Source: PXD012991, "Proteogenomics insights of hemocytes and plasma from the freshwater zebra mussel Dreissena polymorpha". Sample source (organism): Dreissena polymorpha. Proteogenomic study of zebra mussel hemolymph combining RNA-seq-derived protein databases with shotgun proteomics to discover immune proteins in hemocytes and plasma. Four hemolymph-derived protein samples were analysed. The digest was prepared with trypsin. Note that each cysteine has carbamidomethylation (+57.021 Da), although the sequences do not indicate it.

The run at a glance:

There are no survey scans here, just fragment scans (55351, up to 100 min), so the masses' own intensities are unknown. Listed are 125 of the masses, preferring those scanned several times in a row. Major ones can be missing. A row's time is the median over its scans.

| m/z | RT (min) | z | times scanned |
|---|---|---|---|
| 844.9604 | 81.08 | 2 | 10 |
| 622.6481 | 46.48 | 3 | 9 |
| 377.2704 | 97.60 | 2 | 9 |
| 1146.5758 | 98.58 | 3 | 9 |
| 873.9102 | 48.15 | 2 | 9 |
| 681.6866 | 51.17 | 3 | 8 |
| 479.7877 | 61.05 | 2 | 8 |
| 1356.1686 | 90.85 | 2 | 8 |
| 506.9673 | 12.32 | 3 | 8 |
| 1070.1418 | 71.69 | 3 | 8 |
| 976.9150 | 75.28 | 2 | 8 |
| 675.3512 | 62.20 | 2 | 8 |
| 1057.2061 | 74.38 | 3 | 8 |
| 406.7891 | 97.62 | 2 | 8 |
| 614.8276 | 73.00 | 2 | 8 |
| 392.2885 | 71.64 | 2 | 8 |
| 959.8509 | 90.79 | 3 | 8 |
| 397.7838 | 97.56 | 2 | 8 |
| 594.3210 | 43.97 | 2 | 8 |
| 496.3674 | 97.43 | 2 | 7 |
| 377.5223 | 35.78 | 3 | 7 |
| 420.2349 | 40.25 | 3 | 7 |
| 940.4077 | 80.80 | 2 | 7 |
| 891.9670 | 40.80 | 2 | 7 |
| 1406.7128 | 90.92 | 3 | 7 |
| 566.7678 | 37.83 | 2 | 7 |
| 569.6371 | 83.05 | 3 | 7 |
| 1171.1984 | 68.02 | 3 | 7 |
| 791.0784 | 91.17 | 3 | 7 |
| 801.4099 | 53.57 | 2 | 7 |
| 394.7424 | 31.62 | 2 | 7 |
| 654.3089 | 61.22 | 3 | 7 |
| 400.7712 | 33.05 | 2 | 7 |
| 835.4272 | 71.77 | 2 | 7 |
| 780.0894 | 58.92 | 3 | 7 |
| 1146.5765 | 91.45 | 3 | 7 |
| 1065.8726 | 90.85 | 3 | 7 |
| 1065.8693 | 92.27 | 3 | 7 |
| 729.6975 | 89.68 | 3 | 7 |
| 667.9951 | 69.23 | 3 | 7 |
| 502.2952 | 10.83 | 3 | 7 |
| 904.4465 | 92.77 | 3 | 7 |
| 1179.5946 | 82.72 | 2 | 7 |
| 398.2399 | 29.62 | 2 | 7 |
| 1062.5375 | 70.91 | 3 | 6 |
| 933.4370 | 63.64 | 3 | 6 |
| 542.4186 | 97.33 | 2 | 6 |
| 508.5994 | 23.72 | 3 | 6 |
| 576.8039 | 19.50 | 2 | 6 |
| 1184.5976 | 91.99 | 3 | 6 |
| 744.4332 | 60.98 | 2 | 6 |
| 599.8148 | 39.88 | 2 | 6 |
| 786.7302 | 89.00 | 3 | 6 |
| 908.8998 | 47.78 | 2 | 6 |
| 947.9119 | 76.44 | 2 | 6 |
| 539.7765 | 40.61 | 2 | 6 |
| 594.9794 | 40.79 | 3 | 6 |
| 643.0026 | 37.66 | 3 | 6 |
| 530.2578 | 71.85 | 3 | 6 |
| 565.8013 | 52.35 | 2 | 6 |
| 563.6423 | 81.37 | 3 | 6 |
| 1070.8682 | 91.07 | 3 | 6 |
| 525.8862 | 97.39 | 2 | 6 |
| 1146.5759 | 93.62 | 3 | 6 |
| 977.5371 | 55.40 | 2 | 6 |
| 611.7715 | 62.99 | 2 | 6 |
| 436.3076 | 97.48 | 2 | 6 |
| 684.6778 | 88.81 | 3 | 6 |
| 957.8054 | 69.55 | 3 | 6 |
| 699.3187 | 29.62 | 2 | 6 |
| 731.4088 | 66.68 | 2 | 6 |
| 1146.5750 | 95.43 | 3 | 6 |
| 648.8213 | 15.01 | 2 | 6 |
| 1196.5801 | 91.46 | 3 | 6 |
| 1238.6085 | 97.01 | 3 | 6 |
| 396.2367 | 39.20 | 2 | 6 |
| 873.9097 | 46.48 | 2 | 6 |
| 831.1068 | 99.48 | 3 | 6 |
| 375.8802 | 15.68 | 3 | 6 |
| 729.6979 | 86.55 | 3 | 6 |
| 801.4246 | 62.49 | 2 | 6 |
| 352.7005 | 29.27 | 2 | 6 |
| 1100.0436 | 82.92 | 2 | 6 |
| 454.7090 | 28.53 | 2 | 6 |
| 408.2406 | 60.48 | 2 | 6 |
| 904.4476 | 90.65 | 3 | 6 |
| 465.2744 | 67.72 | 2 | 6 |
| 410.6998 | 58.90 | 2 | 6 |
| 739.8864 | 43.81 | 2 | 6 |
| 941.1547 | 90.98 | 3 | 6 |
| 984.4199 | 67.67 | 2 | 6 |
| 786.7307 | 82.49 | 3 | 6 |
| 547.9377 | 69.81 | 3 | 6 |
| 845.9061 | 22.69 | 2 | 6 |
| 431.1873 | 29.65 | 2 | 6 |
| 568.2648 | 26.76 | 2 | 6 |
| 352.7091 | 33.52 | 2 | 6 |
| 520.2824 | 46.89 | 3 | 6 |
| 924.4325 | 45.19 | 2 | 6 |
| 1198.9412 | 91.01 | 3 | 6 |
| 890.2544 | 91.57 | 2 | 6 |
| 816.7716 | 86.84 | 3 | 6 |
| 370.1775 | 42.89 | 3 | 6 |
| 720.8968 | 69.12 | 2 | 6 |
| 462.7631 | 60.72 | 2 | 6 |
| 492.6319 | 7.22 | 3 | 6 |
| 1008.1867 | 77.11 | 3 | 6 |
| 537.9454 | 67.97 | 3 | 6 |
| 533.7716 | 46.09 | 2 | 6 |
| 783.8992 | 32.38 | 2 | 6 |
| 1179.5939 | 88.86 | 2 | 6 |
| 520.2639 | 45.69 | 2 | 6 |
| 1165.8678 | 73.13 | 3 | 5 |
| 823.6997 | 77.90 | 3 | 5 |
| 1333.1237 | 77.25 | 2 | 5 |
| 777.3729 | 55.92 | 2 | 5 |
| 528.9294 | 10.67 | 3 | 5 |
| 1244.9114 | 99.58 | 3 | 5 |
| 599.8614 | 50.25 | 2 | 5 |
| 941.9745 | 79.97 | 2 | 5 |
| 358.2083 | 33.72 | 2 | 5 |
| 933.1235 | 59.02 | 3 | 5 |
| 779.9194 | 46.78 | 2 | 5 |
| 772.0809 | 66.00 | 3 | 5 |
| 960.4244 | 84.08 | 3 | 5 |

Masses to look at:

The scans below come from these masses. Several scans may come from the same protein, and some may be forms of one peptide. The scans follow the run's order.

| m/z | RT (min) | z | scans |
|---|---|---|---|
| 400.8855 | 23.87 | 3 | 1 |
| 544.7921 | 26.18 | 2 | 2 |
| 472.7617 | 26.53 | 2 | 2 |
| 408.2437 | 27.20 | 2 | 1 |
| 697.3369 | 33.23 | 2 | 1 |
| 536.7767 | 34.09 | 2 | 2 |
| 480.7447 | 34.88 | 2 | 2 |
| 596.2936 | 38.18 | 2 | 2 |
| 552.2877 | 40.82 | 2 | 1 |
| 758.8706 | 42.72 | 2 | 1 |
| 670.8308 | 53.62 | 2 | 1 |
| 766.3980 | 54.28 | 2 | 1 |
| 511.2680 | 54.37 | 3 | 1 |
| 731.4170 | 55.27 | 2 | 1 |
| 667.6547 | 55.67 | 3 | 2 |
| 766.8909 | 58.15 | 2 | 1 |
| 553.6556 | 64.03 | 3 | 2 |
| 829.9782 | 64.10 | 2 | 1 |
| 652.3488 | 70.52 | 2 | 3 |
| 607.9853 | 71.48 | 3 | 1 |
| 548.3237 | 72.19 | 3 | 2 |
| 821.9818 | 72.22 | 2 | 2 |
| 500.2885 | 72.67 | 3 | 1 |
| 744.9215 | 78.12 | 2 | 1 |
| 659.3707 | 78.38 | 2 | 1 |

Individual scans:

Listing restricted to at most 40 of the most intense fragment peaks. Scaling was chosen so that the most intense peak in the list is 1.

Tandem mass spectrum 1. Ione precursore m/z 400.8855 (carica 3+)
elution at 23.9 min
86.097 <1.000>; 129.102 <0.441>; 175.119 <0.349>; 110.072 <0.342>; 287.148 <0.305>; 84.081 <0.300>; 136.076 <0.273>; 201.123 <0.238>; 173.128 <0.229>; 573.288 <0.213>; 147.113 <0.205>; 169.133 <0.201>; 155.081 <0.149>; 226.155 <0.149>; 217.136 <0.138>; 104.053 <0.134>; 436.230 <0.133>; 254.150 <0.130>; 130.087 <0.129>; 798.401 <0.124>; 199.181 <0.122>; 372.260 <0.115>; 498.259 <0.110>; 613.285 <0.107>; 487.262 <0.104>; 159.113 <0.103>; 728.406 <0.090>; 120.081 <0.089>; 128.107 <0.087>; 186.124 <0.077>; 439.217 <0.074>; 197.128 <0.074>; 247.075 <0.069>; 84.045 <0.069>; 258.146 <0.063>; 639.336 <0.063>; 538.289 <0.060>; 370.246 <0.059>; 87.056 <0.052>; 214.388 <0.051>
Assignments: 147.113 y1 +K; 372.260 y3 +PK; 728.406 y6 +NNQ; 129.102 y1-H2O; 130.087 y1-NH3; 217.136 a2; 84.045 immonium Q-NH3; 84.081 immonium K-NH3; 86.097 immonium L/I; 87.056 immonium N; 104.053 immonium M
Proposed sequence: IMDLNNQPKK (likely)
Source protein: non-specific serine/threonine protein kinase (DPMN_004239, A0A9D4MPZ4), if the peptide is right

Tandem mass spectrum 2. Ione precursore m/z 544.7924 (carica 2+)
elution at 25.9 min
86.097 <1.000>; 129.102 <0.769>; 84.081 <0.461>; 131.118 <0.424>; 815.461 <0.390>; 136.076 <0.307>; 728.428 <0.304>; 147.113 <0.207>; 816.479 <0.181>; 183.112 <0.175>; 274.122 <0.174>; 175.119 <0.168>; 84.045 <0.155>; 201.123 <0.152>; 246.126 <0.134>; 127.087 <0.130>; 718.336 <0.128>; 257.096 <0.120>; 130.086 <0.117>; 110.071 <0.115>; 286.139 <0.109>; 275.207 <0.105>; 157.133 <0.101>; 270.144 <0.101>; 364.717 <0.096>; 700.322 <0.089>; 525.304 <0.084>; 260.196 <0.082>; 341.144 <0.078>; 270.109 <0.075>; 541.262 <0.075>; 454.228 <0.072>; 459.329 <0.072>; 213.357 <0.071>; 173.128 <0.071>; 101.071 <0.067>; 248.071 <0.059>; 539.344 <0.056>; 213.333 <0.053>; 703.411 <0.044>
Assignments: 147.113 y1 +K; 275.207 y2 +K; 459.329 y4 +AL; 728.428 y7 +PGD; 364.717 y7++; 815.461 y8 +S; 274.122 b2 +LC; 129.102 y1-H2O; 130.086 y1-NH3; 246.126 a2; 270.109 internal-PGD; 341.144 internal-PGDA; 454.228 internal-PGDAL; 84.081 immonium K-NH3; 86.097 immonium L/I
Proposed sequence: LCSPGDALKK (confident)
Source protein: non-specific serine/threonine protein kinase (DPMN_004239, A0A9D4MPZ4)

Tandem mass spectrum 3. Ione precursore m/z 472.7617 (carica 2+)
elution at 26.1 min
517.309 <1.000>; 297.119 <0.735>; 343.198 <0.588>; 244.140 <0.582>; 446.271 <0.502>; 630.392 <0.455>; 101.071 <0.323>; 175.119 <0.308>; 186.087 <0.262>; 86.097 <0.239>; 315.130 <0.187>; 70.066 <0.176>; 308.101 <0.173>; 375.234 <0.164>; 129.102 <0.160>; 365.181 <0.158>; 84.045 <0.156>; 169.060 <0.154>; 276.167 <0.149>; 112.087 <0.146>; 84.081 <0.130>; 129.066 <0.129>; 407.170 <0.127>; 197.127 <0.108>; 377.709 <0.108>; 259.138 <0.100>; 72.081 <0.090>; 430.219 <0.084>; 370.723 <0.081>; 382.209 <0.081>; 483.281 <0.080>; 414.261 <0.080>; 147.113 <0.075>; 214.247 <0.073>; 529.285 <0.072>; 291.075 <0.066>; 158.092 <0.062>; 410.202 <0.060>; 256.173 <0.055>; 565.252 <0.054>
Assignments: 175.119 y1 +R; 276.167 y2 +T; 375.234 y3 +V; 446.271 y4 +A; 517.309 y5 +A; 630.392 y6 +I; 315.130 b3 +EGQ; 158.092 y1-NH3; 259.138 y2-NH3; 370.723 y7-H2O++; 169.060 b2-H2O; 297.119 b3-H2O; 410.202 b4-H2O; 186.087 internal-GQ; 343.198 internal-AAVT; 72.081 immonium V; 84.045 immonium E-H2O; 86.097 immonium L/I; 101.071 immonium Q; 112.087 immonium R-NH3
Proposed sequence: EGQIAAVTR (confident)
Source protein: non-specific serine/threonine protein kinase (DPMN_004239, A0A9D4MPZ4)

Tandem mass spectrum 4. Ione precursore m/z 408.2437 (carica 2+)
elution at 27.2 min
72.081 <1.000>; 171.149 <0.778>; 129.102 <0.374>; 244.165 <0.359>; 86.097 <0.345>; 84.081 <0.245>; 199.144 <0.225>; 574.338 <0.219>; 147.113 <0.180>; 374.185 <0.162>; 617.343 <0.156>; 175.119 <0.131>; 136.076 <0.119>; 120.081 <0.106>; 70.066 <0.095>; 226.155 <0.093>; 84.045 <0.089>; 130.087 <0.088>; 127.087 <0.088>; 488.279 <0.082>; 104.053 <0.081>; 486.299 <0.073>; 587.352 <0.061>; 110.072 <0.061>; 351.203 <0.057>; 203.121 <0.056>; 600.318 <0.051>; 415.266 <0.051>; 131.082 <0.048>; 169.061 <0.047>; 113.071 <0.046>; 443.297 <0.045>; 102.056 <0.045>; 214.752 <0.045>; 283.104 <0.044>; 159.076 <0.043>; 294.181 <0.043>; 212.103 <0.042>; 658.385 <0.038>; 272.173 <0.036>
Assignments: 147.113 y1 +K; 244.165 y2 +P; 415.266 y3 +K[Carbamyl]; 486.299 y4 +A; 617.343 y5 +M; 199.144 b2 +VV; 129.102 y1-H2O; 130.087 y1-NH3; 226.155 y2-H2O; 600.318 y5-NH3; 171.149 a2; 374.185 internal-MAK[Carbamyl]; 70.066 immonium P; 72.081 immonium V; 84.081 immonium K-NH3; 104.053 immonium M
Proposed sequence: VVMAK[Carbamyl]PK (probable)
Source protein: non-specific serine/threonine protein kinase (DPMN_004239, A0A9D4MPZ4)

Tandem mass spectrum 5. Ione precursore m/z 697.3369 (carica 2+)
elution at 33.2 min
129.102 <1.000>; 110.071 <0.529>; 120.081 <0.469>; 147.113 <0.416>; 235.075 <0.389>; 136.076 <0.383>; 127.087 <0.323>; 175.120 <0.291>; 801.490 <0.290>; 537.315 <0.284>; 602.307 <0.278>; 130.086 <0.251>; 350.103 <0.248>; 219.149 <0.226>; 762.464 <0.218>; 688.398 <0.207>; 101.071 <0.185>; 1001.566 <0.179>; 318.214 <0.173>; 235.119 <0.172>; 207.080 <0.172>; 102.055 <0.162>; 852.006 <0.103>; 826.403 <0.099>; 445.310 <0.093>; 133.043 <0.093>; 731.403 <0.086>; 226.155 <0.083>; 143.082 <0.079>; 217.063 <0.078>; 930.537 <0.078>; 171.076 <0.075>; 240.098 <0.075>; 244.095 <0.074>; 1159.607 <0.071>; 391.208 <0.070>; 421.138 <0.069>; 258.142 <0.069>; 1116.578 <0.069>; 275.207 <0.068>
Assignments: no assignments
Proposed sequence: no reliable match

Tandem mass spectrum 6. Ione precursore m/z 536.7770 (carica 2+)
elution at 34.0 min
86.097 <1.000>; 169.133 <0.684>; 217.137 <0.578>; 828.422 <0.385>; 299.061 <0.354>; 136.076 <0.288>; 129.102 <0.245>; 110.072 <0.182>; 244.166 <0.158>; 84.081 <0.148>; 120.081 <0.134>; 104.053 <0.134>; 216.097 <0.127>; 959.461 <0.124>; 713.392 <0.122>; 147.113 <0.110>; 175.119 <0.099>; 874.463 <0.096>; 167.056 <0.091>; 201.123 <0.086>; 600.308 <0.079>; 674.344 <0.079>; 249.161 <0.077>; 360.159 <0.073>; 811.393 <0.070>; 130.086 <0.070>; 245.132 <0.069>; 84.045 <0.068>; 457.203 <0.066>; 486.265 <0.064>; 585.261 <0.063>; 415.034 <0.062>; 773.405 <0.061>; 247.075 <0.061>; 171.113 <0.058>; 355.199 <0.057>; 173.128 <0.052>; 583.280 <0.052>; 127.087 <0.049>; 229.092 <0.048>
Assignments: 147.113 y1 +K; 244.166 y2 +P; 486.265 y4 +NQ; 600.308 y5 +N; 713.392 y6 +L; 828.422 y7 +D; 959.461 y8 +M; 245.132 b2 +IM; 360.159 b3 +D; 129.102 y1-H2O; 130.086 y1-NH3; 355.199 y3-NH3; 583.280 y5-NH3; 811.393 y7-NH3; 217.137 a2; 229.092 internal-NN; 247.075 internal-MD; 457.203 internal-DLNN; 84.045 immonium Q-NH3; 84.081 immonium K-NH3; 86.097 immonium L/I; 104.053 immonium M
Proposed sequence: IMDLNNQPK (confident)
Source protein: non-specific serine/threonine protein kinase (DPMN_004239, A0A9D4MPZ4)

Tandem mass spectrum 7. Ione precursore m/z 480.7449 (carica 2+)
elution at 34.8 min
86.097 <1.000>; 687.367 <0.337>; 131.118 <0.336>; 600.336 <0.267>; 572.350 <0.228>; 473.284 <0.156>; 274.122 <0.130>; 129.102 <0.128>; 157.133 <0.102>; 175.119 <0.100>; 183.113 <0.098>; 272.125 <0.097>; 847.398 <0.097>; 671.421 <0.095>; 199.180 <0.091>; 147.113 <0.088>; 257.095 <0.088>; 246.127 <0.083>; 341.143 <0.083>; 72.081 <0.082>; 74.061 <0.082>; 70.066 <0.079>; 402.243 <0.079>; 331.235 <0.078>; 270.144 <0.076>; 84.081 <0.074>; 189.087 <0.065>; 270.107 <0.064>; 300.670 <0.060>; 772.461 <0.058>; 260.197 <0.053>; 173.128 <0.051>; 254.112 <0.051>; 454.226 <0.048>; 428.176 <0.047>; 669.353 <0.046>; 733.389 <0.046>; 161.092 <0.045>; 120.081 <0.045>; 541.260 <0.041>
Against scan 2, the neutral mass is about 128.10 Da lighter. Shared peaks include that scan's b2 and y1. Moved by the same mass, divided by the ion's charge: scan 2's y4 to 331.235 (y3 here), y7 to 600.336 (y6 here), y7++ to 300.670 (y6++ here), y8 to 687.367 (y7 here).
Assignments: 147.113 y1 +K; 260.197 y2 +L; 331.235 y3 +A; 600.336 y6 +PGD; 300.670 y6++; 687.367 y7 +S; 847.398 y8 +C; 274.122 b2 +LC; 129.102 y1-H2O; 669.353 y7-H2O; 246.127 a2; 270.107 internal-PGD; 341.143 internal-PGDA; 454.226 internal-PGDAL; 70.066 immonium P; 84.081 immonium K-NH3; 86.097 immonium L/I
Proposed sequence: LCSPGDALK (confident)
Source protein: non-specific serine/threonine protein kinase (DPMN_004239, A0A9D4MPZ4)

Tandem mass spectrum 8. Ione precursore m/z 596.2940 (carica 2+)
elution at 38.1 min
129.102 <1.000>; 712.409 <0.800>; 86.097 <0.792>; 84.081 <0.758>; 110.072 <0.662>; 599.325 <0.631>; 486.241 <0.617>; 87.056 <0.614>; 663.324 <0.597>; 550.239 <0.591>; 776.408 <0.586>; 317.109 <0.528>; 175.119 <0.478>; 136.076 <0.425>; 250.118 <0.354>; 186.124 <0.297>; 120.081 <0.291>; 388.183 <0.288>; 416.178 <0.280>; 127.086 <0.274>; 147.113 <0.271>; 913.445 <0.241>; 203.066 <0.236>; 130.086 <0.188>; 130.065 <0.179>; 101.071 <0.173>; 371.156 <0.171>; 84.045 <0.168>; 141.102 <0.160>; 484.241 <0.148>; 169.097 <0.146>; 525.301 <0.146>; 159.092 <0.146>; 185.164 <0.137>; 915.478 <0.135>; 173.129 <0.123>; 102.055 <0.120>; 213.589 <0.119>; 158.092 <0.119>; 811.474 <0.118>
Assignments: 175.119 y1 +R; 550.239 y5; 663.324 y6 +L; 776.408 y7 +L; 203.066 b2 +SD; 317.109 b3 +N; 416.178 b4 +V; 158.092 y1-NH3; 486.241 y5-CH4SO; 599.325 y6-CH4SO; 712.409 y7-CH4SO; 811.474 y8-CH4SO; 388.183 a4; 86.097 immonium L/I; 87.056 immonium N
Proposed sequence: SDNVLLGM[Oxidation]NGR (confident)
Source protein: non-specific serine/threonine protein kinase (DPMN_004239, A0A9D4MPZ4)

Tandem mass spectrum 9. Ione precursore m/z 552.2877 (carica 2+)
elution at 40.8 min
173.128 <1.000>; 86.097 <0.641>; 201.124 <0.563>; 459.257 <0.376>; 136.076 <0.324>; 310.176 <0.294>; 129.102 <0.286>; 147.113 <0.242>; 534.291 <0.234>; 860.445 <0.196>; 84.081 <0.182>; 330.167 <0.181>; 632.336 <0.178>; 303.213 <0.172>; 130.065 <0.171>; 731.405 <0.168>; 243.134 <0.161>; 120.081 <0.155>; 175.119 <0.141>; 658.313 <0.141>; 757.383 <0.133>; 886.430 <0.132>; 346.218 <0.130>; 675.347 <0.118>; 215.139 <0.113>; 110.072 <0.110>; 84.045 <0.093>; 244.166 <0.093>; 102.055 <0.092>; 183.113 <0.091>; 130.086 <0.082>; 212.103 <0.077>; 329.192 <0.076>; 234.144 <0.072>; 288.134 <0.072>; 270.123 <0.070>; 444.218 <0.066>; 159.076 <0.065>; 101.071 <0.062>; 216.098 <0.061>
Assignments: 175.119 y1 +R; 346.218 y2 +K[Carbamyl]; 675.347 y5 +DVD; 201.124 b2 +SL; 330.167 b3 +E; 329.192 y2-NH3; 444.218 y3-NH3; 658.313 y5-NH3; 757.383 y6-NH3; 886.430 y7-NH3; 183.113 b2-H2O; 173.128 a2; 215.139 internal-LE-CO; 243.134 internal-LE; 84.045 immonium E-H2O; 86.097 immonium L/I; 102.055 immonium E
Proposed sequence: SLEVDVDK[Carbamyl]R (probable)
Source protein: non-specific serine/threonine protein kinase (DPMN_004239, A0A9D4MPZ4)

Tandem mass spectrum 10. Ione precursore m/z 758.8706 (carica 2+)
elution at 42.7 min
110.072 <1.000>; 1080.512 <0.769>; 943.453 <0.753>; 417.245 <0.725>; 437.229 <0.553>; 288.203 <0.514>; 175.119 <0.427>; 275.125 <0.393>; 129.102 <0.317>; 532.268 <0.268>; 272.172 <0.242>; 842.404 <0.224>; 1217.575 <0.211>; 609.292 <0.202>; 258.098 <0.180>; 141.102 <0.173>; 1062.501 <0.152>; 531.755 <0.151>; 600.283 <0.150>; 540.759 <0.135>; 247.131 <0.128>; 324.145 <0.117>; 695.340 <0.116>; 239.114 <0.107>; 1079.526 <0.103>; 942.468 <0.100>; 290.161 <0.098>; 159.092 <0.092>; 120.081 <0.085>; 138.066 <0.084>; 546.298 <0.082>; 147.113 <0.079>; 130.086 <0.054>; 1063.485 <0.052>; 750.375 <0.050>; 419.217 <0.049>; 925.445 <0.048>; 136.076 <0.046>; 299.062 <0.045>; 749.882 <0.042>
Assignments: 175.119 y1 +R; 288.203 y2 +L; 417.245 y3 +E; 532.268 y4 +D; 695.340 y5 +Y; 1079.526 y9-H2O; 1080.512 y9-NH3; 540.759 y9-NH3++; 136.076 immonium Y
Proposed sequence: KSM[Oxidation]GSTLTYDELR (likely)
Source protein: Methyltransferase FkbM domain-containing protein (DPMN_190655, A0A9D3Y0H3), if the peptide is right

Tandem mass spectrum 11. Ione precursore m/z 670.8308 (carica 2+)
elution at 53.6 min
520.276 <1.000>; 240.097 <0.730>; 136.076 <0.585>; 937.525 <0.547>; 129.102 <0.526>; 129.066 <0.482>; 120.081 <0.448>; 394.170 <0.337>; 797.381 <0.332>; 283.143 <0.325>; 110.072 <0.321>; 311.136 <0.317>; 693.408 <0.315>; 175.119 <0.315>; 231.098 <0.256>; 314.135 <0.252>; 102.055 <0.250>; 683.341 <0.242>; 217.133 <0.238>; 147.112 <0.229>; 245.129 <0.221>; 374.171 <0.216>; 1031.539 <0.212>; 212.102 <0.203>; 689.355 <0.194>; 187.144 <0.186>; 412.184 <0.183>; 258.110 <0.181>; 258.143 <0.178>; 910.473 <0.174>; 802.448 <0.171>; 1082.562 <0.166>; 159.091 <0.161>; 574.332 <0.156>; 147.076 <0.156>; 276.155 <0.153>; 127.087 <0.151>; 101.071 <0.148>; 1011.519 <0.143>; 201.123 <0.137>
Assignments: 147.112 y1 +K; 276.155 y2 +E; 520.276 y4 +PF; 683.341 y5 +Y; 797.381 y6 +N; 910.473 y7 +I; 1011.519 y8 +T; 1082.562 y9 +A; 258.110 b2 +EQ; 129.102 y1-H2O; 258.143 y2-H2O; 240.097 b2-H2O; 311.136 b3-H2O; 412.184 b4-H2O; 102.055 a1; 217.133 internal-PF-CO; 245.129 internal-PF; 374.171 internal-PFE; 101.071 immonium Q; 120.081 immonium F; 136.076 immonium Y
Proposed sequence: EQATINYPFEK isolated at M+1 (confident)
Source protein: 4Fe-4S ferredoxin-type domain-containing protein (DPMN_010177, A0A9D4N116)

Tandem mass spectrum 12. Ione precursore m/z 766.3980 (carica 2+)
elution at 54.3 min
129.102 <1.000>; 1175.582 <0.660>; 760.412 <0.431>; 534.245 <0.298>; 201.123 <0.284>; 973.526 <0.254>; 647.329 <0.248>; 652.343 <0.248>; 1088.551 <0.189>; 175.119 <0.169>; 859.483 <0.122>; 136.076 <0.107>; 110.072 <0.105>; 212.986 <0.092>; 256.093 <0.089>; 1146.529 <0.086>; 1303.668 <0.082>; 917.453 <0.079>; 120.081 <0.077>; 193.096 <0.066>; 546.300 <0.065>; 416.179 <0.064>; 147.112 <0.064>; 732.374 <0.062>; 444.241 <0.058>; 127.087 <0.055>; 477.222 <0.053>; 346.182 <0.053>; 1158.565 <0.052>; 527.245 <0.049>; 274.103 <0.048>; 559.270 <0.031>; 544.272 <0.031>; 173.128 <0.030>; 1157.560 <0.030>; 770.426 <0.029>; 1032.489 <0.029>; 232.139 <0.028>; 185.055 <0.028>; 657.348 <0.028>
Assignments: 175.119 y1 +R; 232.139 y2 +G; 346.182 y3 +N; 477.222 y4 +M; 534.245 y5 +G; 647.329 y6 +L; 760.412 y7 +L; 859.483 y8 +V; 973.526 y9 +N; 1088.551 y10 +D; 1175.582 y11 +S; 1303.668 y12 +K; 652.343 y12++; 444.241 b4; 559.270 b5 +D; 1157.560 y11-H2O; 1158.565 y11-NH3; 201.123 a2; 416.179 internal-SDNV
Proposed sequence: DIKSDNVLLGMNGR (confident)
Source protein: non-specific serine/threonine protein kinase (DPMN_004239, A0A9D4MPZ4)

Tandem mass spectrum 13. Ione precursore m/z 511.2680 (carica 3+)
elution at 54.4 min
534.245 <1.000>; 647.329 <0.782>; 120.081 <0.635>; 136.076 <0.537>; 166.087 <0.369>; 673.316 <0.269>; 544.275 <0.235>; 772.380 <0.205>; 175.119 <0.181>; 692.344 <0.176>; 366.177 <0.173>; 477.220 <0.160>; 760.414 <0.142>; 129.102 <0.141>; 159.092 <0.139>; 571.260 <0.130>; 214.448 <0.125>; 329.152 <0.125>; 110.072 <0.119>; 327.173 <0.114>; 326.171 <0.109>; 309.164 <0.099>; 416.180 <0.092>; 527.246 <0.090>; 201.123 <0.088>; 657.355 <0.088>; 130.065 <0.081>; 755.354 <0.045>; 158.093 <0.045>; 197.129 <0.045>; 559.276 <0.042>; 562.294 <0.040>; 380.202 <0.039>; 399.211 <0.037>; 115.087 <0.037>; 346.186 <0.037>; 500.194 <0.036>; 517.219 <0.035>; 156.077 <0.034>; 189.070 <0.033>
The same neutral mass as scan 12, in a different charge state and at about the same time. Recurring here: that scan's b5, y1, y3, y4, y5, y6 and y7.
Assignments: 175.119 y1 +R; 346.186 y3 +NG; 477.220 y4 +M; 534.245 y5 +G; 647.329 y6 +L; 760.414 y7 +L; 559.276 b5; 673.316 b6 +N; 772.380 b7 +V; 158.093 y1-NH3; 517.219 y5-NH3; 755.354 b7-NH3; 201.123 a2; 189.070 internal-GM; 416.180 internal-SDNV
Proposed sequence: DIKSDNVLLGMNGR (confident)
Source protein: non-specific serine/threonine protein kinase (DPMN_004239, A0A9D4MPZ4)

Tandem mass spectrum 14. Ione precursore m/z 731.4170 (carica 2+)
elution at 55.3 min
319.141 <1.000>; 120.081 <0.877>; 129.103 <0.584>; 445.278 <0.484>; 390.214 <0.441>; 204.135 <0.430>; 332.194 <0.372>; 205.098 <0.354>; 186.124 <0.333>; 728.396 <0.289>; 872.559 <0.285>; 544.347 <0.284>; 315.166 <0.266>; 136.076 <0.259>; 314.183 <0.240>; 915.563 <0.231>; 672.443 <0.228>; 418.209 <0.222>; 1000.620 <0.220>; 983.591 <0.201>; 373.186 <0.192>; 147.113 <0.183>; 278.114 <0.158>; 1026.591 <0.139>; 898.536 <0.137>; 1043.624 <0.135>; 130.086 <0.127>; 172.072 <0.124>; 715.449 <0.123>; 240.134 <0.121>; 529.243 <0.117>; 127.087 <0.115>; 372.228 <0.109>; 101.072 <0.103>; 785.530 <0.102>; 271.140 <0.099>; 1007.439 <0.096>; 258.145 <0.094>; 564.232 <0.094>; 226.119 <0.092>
Assignments: 147.113 y1 +K; 258.145 b2 +KE; 129.103 y1-H2O; 130.086 y1-NH3; 240.134 b2-H2O
Proposed sequence: KELLITEIEVM[Oxidation]K (possible)
Source protein: non-specific serine/threonine protein kinase (DPMN_004239, A0A9D4MPZ4), if the peptide is right

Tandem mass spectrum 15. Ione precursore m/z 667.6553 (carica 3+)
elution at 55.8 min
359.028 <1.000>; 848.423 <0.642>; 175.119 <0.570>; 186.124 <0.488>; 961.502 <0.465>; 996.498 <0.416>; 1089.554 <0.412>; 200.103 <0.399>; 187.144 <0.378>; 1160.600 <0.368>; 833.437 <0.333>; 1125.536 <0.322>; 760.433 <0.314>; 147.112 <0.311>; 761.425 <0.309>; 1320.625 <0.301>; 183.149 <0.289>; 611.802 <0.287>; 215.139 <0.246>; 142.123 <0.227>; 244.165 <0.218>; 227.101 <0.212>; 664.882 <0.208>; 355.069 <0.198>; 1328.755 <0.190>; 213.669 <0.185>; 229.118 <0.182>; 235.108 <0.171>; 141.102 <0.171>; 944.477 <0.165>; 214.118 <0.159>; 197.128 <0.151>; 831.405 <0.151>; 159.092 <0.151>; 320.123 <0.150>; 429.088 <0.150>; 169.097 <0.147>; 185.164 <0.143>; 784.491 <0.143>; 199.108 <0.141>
Assignments: 175.119 y1 +R; 848.423 y7; 961.502 y8 +L; 1089.554 y9 +Q; 1160.600 y10 +A; 1320.625 y11 +C; 215.139 b2 +LT; 831.405 y7-NH3; 944.477 y8-NH3; 197.128 b2-H2O; 187.144 a2; 320.123 internal-DFG
Proposed sequence: LTDFGFCAQLSNEQSKR (probable)
Source protein: non-specific serine/threonine protein kinase (DPMN_004239, A0A9D4MPZ4)

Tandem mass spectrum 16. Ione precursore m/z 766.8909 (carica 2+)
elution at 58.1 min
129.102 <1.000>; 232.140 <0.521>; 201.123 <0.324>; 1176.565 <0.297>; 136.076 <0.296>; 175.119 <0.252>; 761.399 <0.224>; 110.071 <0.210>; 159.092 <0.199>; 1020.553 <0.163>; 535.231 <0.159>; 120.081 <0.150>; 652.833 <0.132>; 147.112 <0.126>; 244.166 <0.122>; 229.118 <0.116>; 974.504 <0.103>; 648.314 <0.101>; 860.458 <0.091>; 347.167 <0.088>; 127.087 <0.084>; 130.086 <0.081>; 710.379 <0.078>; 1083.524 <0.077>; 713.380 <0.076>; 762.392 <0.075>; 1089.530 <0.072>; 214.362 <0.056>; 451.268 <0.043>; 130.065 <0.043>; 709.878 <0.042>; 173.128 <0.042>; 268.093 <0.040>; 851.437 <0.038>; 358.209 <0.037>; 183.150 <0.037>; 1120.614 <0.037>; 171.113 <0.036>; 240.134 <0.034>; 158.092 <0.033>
Compared with scan 13, the neutral mass is about 0.99 Da heavier. Recurring here: scan 13's y1. Moved by the same mass: that scan's y3 to 347.167, y5 to 535.231, y6 to 648.314, y7 to 761.399.
Assignments: 175.119 y1 +R; 232.140 y2 +G; 347.167 y3 +N[Deamidated]; 535.231 y5 +GM; 648.314 y6 +L; 761.399 y7 +L; 860.458 y8 +V; 974.504 y9 +N; 1089.530 y10 +D; 1176.565 y11 +S; 652.833 y12++ +K; 229.118 b2 +DI; 158.092 y1-NH3; 201.123 a2; 171.113 internal-LG
Proposed sequence: DIKSDNVLLGMN[Deamidated]GR (confident)
Source protein: non-specific serine/threonine protein kinase (DPMN_004239, A0A9D4MPZ4)

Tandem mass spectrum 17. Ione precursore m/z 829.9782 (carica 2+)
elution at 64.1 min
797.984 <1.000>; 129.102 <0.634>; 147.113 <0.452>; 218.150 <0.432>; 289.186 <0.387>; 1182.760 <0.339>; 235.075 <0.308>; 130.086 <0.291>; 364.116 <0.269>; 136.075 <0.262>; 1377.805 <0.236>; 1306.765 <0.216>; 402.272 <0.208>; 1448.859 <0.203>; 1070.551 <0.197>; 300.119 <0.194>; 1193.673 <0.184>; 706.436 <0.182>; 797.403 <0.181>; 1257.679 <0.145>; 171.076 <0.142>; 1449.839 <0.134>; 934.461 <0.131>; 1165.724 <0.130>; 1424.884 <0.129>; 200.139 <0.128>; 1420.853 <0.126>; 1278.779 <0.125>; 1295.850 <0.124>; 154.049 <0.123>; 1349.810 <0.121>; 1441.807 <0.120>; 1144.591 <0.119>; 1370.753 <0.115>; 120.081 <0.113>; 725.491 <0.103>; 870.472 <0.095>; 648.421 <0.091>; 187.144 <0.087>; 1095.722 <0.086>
Assignments: 147.113 y1 +K; 218.150 y2 +A; 289.186 y3 +A; 402.272 y4 +L; 725.491 y7 +PLI; 1095.722 y10 +TLR; 1182.760 y11 +S; 1295.850 y12 +L; 648.421 y12++; 1424.884 y13 +E; 235.075 b2 +SM[Oxidation]; 364.116 b3 +E; 934.461 b8; 1144.591 b10 +PL; 1257.679 b11 +I; 1370.753 b12 +L; 1441.807 b13 +A; 129.102 y1-H2O; 130.086 y1-NH3; 200.139 y2-H2O; 1165.724 y11-NH3; 171.076 b2-CH4SO; 300.119 b3-CH4SO; 870.472 b8-CH4SO; 1306.765 b12-CH4SO; 1377.805 b13-CH4SO; 797.984 precursor-CH4SO++
Proposed sequence: SM[Oxidation]ELSTLRPLILAAK (confident)
Source protein: non-specific serine/threonine protein kinase (DPMN_004239, A0A9D4MPZ4)

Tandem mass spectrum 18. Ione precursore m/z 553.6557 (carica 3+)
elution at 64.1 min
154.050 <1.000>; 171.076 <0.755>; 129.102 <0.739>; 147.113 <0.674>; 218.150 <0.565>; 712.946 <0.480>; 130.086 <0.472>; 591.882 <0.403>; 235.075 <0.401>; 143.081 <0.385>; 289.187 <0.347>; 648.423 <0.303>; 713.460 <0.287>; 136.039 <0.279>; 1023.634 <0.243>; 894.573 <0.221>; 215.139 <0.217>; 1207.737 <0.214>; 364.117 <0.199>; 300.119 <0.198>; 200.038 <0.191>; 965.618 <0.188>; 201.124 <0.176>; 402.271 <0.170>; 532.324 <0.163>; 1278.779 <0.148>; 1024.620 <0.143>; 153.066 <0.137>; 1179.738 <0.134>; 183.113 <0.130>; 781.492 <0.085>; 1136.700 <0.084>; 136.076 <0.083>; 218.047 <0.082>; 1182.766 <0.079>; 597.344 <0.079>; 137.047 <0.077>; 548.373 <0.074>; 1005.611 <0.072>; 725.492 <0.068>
The same neutral mass as scan 17, in a different charge state and at about the same time. Recurring here: scan 17's b3, y1, y2, y3, y4, y7, y11 and y12++.
Assignments: 147.113 y1 +K; 218.150 y2 +A; 289.187 y3 +A; 402.271 y4 +L; 725.492 y7 +PLI; 1182.766 y11; 591.882 y11++; 648.423 y12++ +L; 712.946 y13++ +E; 235.075 b2 +SM[Oxidation]; 364.117 b3 +E; 129.102 y1-H2O; 130.086 y1-NH3; 201.124 y2-NH3; 171.076 b2-CH4SO; 300.119 b3-CH4SO; 532.324 precursor-CH4SO+++; 143.081 internal-AA; 215.139 internal-TL
Proposed sequence: SM[Oxidation]ELSTLRPLILAAK (confident)
Source protein: non-specific serine/threonine protein kinase (DPMN_004239, A0A9D4MPZ4)

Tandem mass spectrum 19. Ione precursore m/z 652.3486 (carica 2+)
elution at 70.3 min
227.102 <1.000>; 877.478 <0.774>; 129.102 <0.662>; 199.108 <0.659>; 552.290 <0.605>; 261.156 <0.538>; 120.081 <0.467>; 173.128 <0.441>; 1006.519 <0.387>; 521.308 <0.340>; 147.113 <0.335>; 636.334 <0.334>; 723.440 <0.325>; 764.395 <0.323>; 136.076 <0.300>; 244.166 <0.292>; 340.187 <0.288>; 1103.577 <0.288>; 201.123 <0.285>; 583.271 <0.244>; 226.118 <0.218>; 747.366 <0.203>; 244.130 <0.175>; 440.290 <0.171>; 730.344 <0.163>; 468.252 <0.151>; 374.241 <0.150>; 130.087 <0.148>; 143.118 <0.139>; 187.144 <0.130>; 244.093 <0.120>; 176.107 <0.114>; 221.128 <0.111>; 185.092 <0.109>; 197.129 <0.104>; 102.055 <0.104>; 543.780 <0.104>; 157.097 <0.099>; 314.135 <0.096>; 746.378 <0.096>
Assignments: 147.113 y1 +K; 261.156 y2 +N; 374.241 y3 +L; 521.308 y4 +F; 636.334 y5 +D; 764.395 y6 +Q; 877.478 y7 +L; 1006.519 y8 +E; 1103.577 y9 +P; 552.290 y9++; 201.123 b2 +LS; 129.102 y1-H2O; 130.087 y1-NH3; 244.130 y2-NH3; 746.378 y6-H2O; 747.366 y6-NH3; 543.780 y9-NH3++; 173.128 a2; 157.097 internal-SP-CO; 185.092 internal-SP; 199.108 internal-PE-CO; 227.102 internal-PE; 244.093 internal-QD; 314.135 internal-SPE; 340.187 internal-PEL; 583.271 internal-PELQD; 730.344 internal-PELQDF; 102.055 immonium E; 120.081 immonium F
Proposed sequence: LSPELQDFLNK (confident)
Source protein: non-specific serine/threonine protein kinase (DPMN_004239, A0A9D4MPZ4)

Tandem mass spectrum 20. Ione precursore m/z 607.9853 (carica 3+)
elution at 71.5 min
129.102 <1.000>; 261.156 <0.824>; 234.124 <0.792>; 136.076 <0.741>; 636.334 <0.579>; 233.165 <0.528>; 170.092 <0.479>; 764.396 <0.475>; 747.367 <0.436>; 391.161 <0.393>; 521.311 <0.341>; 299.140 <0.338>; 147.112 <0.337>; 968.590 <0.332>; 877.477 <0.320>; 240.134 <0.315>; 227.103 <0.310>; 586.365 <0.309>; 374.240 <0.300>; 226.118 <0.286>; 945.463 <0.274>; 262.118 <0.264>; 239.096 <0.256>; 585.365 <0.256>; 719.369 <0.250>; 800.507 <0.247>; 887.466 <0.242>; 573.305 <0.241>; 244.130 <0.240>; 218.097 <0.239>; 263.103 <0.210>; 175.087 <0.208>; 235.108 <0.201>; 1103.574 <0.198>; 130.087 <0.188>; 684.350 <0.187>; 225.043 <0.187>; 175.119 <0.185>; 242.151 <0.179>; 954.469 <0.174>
Compared with scan 19, this peptide measures about 518.25 Da heavier. Shared peaks include scan 19's y1, y2, y3, y4, y5, y6, y7 and y9. Shifted by that mass: that scan's b2 to 719.369 (b6 here).
Assignments: 147.112 y1 +K; 261.156 y2 +N; 374.240 y3 +L; 521.311 y4 +F; 636.334 y5 +D; 764.396 y6 +Q; 877.477 y7 +L; 1103.574 y9 +PE; 262.118 b2 +NF; 391.161 b3 +E; 719.369 b6 +KLS; 945.463 b8 +PE; 129.102 y1-H2O; 130.087 y1-NH3; 244.130 y2-NH3; 747.367 y6-NH3; 234.124 a2; 227.103 internal-PE; 235.108 internal-DF-CO; 242.151 internal-LQ; 263.103 internal-DF
Proposed sequence: NFEKLSPELQDFLNK (confident)
Source protein: non-specific serine/threonine protein kinase (DPMN_004239, A0A9D4MPZ4)

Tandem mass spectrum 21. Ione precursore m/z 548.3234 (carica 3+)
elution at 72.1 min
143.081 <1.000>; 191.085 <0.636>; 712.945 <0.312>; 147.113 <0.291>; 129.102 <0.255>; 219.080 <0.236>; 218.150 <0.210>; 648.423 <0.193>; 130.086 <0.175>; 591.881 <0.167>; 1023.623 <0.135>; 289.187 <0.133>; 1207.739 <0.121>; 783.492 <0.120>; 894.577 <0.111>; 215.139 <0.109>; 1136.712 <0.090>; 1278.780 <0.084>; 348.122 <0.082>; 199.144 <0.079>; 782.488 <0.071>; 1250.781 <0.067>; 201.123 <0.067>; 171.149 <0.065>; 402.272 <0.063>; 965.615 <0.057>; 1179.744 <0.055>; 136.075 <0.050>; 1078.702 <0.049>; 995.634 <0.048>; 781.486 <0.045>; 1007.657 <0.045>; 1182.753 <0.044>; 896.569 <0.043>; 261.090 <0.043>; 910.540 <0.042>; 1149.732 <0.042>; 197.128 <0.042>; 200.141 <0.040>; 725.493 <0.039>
Relative to scan 17, the neutral mass is about 15.99 Da lighter. Recurring here: that scan's y1, y2, y3, y4, y7, y11 and y12++. Shifted by that mass: that scan's b2 to 219.080, b3 to 348.122.
Assignments: 147.113 y1 +K; 218.150 y2 +A; 289.187 y3 +A; 402.272 y4 +L; 725.493 y7 +PLI; 1182.753 y11; 591.881 y11++; 648.423 y12++ +L; 712.945 y13++ +E; 219.080 b2 +SM; 348.122 b3 +E; 129.102 y1-H2O; 130.086 y1-NH3; 200.141 y2-H2O; 201.123 y2-NH3; 1078.702 y10-NH3; 191.085 a2; 143.081 internal-AA; 197.128 internal-TL-H2O; 215.139 internal-TL; 261.090 internal-ME
Proposed sequence: SMELSTLRPLILAAK (confident)
Source protein: non-specific serine/threonine protein kinase (DPMN_004239, A0A9D4MPZ4)

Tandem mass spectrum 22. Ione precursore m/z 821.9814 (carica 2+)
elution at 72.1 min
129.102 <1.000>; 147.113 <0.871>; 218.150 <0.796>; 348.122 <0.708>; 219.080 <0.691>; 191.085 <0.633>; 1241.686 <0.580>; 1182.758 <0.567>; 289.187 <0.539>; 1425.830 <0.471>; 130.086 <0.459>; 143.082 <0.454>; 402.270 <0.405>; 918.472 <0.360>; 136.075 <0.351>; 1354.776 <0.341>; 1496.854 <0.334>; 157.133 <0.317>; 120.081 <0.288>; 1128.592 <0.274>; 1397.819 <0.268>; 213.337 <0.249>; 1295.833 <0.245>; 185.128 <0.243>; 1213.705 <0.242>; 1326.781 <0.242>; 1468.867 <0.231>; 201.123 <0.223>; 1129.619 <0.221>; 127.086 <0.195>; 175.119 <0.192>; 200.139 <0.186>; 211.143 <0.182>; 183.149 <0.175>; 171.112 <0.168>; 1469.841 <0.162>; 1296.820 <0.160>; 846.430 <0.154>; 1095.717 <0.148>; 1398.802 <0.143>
Same neutral mass as scan 21, at another charge and at about the same time. The peaks in common include scan 21's b2, b3, y1, y2, y3, y4 and y11.
Assignments: 147.113 y1 +K; 218.150 y2 +A; 289.187 y3 +A; 402.270 y4 +L; 1095.717 y10; 1182.758 y11 +S; 1295.833 y12 +L; 219.080 b2 +SM; 348.122 b3 +E; 918.472 b8; 1128.592 b10 +PL; 1241.686 b11 +I; 1354.776 b12 +L; 1425.830 b13 +A; 1496.854 b14 +A; 129.102 y1-H2O; 130.086 y1-NH3; 200.139 y2-H2O; 201.123 y2-NH3; 191.085 a2; 1213.705 a11; 1326.781 a12; 1397.819 a13; 143.082 internal-AA; 157.133 internal-LA-CO; 183.149 internal-PL-CO; 185.128 internal-LA; 211.143 internal-PL
Proposed sequence: SMELSTLRPLILAAK (confident)
Source protein: non-specific serine/threonine protein kinase (DPMN_004239, A0A9D4MPZ4)

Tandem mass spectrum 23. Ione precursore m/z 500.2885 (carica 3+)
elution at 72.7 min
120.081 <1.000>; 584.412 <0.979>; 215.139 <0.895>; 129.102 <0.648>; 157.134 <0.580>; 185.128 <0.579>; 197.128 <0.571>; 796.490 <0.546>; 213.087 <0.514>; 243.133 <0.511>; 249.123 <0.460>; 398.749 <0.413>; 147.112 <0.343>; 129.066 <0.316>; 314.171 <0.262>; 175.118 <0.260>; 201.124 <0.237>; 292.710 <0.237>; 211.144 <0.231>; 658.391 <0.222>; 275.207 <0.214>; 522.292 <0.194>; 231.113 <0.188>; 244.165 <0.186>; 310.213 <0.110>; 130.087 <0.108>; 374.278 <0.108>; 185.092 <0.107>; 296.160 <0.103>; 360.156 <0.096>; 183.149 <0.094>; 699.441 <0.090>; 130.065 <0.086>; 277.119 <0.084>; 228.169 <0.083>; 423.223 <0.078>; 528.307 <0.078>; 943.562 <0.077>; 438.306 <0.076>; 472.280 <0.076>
Assignments: 147.112 y1 +K; 275.207 y2 +K; 374.278 y3 +V; 584.412 y5 +PL; 292.710 y5++; 699.441 y6 +D; 796.490 y7 +P; 398.749 y7++; 943.562 y8 +F; 472.280 y8++; 243.133 b2 +EI; 314.171 b3 +A; 129.102 y1-H2O; 130.087 y1-NH3; 296.160 b3-H2O; 215.139 a2; 157.134 internal-IA-CO; 183.149 internal-PL-CO; 185.092 internal-PD-CO; 185.128 internal-IA; 211.144 internal-PL; 213.087 internal-PD; 228.169 internal-VK; 249.123 internal-EF-CO; 277.119 internal-EF; 310.213 internal-PLV; 360.156 internal-FPD; 423.223 internal-PDPL; 438.306 internal-PLVK; 522.292 internal-PDPLV; 120.081 immonium F
Proposed sequence: EIALEFPDPLVKK (confident)
Source protein: Sema domain-containing protein (DPMN_105722, A0A9D4K3P0)

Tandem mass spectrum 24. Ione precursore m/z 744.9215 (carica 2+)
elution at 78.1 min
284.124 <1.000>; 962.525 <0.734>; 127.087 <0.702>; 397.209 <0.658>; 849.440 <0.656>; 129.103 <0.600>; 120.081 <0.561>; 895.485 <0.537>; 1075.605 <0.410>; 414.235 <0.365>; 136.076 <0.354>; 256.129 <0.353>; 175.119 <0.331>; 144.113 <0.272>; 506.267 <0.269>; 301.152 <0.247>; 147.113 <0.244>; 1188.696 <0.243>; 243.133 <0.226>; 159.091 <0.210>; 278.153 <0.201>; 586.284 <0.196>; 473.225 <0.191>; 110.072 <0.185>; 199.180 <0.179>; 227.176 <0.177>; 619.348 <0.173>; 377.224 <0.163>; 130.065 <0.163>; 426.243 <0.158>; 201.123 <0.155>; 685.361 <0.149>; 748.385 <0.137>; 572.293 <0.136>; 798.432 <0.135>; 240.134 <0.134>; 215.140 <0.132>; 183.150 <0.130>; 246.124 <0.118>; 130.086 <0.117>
Assignments: 147.113 y1 +K; 278.153 y2 +M; 377.224 y3 +V; 506.267 y4 +E; 619.348 y5 +I; 748.385 y6 +E; 849.440 y7 +T; 962.525 y8 +I; 1075.605 y9 +L; 1188.696 y10 +L; 301.152 b2 +K[Carbamyl]E; 414.235 b3 +L; 129.103 y1-H2O; 130.086 y1-NH3; 284.124 b2-NH3; 397.209 b3-NH3; 144.113 a1; 199.180 internal-LL-CO; 215.140 internal-IT; 227.176 internal-LL; 243.133 internal-EL; 473.225 internal-TEIE
Proposed sequence: K[Carbamyl]ELLITEIEVMK (probable)
Source protein: non-specific serine/threonine protein kinase (DPMN_004239, A0A9D4MPZ4)

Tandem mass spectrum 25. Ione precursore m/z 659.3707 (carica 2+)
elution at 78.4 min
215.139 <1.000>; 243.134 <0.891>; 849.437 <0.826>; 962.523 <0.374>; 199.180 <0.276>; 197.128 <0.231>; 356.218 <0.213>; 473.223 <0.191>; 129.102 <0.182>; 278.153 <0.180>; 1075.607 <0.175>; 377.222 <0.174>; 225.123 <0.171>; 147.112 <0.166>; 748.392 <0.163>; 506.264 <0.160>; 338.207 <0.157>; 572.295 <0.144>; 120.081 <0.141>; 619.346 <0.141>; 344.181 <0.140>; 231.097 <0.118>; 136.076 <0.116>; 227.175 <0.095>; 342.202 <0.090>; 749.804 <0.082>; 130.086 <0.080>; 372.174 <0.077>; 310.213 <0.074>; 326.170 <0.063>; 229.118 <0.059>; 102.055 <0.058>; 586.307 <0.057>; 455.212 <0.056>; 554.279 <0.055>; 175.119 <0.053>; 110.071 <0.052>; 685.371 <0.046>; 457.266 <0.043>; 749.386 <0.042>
Compared with scan 24, this peptide measures about 171.10 Da lighter. The peaks in common include scan 24's y2, y3, y4, y5, y6, y7, y8 and y9. Moved by the same mass: scan 24's b3 to 243.134 (b2 here).
Assignments: 147.112 y1 +K; 278.153 y2 +M; 377.222 y3 +V; 506.264 y4 +E; 619.346 y5 +I; 748.392 y6 +E; 849.437 y7 +T; 962.523 y8 +I; 1075.607 y9 +L; 243.134 b2 +EL; 356.218 b3 +L; 129.102 y1-H2O; 130.086 y1-NH3; 225.123 b2-H2O; 338.207 b3-H2O; 102.055 a1; 215.139 a2; 199.180 internal-LL-CO; 227.175 internal-LL; 229.118 internal-EV; 231.097 internal-TE; 326.170 internal-ITE-H2O; 342.202 internal-IEV; 344.181 internal-ITE; 372.174 internal-EIE; 457.266 internal-LITE; 473.223 internal-TEIE
Proposed sequence: ELLITEIEVMK (confident)
Source protein: non-specific serine/threonine protein kinase (DPMN_004239, A0A9D4MPZ4)

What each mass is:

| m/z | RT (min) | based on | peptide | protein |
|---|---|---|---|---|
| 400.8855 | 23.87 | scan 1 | IMDLNNQPKK (uncertain) | non-specific serine/threonine protein kinase (A0A9D4MPZ4), if the peptide is right |
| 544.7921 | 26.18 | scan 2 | LCSPGDALKK | non-specific serine/threonine protein kinase (A0A9D4MPZ4) |
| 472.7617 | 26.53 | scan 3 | EGQIAAVTR | non-specific serine/threonine protein kinase (A0A9D4MPZ4) |
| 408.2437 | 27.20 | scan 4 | VVMAK[Carbamyl]PK | non-specific serine/threonine protein kinase (A0A9D4MPZ4) |
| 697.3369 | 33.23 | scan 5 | not assigned | - |
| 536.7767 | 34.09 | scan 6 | IMDLNNQPK | non-specific serine/threonine protein kinase (A0A9D4MPZ4) |
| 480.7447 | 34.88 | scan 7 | LCSPGDALK | non-specific serine/threonine protein kinase (A0A9D4MPZ4) |
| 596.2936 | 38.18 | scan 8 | SDNVLLGM[Oxidation]NGR | non-specific serine/threonine protein kinase (A0A9D4MPZ4) |
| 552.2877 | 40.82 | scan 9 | SLEVDVDK[Carbamyl]R | non-specific serine/threonine protein kinase (A0A9D4MPZ4) |
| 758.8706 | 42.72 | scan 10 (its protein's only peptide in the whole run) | KSM[Oxidation]GSTLTYDELR (uncertain) | Methyltransferase FkbM domain-containing protein (A0A9D3Y0H3), if the peptide is right (rests on one peptide) |
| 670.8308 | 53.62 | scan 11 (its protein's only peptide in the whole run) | EQATINYPFEK isolated at M+1 | 4Fe-4S ferredoxin-type domain-containing protein (A0A9D4N116) (rests on one peptide) |
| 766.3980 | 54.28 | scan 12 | DIKSDNVLLGMNGR | non-specific serine/threonine protein kinase (A0A9D4MPZ4) |
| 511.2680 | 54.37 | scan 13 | DIKSDNVLLGMNGR | non-specific serine/threonine protein kinase (A0A9D4MPZ4) |
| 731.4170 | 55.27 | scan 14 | KELLITEIEVM[Oxidation]K (uncertain) | non-specific serine/threonine protein kinase (A0A9D4MPZ4), if the peptide is right |
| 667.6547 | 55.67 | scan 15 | LTDFGFCAQLSNEQSKR | non-specific serine/threonine protein kinase (A0A9D4MPZ4) |
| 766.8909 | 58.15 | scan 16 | DIKSDNVLLGMN[Deamidated]GR | non-specific serine/threonine protein kinase (A0A9D4MPZ4) |
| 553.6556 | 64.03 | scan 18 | SM[Oxidation]ELSTLRPLILAAK | non-specific serine/threonine protein kinase (A0A9D4MPZ4) |
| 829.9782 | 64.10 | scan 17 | SM[Oxidation]ELSTLRPLILAAK | non-specific serine/threonine protein kinase (A0A9D4MPZ4) |
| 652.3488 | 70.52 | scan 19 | LSPELQDFLNK | non-specific serine/threonine protein kinase (A0A9D4MPZ4) |
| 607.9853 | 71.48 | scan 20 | NFEKLSPELQDFLNK | non-specific serine/threonine protein kinase (A0A9D4MPZ4) |
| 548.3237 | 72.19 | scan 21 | SMELSTLRPLILAAK | non-specific serine/threonine protein kinase (A0A9D4MPZ4) |
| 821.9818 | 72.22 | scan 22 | SMELSTLRPLILAAK | non-specific serine/threonine protein kinase (A0A9D4MPZ4) |
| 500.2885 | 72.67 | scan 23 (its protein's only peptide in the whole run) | EIALEFPDPLVKK | Sema domain-containing protein (A0A9D4K3P0) (rests on one peptide) |
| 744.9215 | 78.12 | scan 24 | K[Carbamyl]ELLITEIEVMK | non-specific serine/threonine protein kinase (A0A9D4MPZ4) |
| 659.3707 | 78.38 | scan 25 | ELLITEIEVMK | non-specific serine/threonine protein kinase (A0A9D4MPZ4) |

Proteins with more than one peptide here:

- Scans 2, 3, 4, 6, 7, 8, 9, 12, 13, 15, 16, 17, 18, 19, 20, 21, 22, 24 and 25: 14 peptides of non-specific serine/threonine protein kinase (DPMN_004239, A0A9D4MPZ4). These scans cover residues 200-209, 224-230, 241-261, 306-314, 332-345, 348-364, 429-452 and 467-481 of its 486 residues. Scans 1 and 14 may belong here too.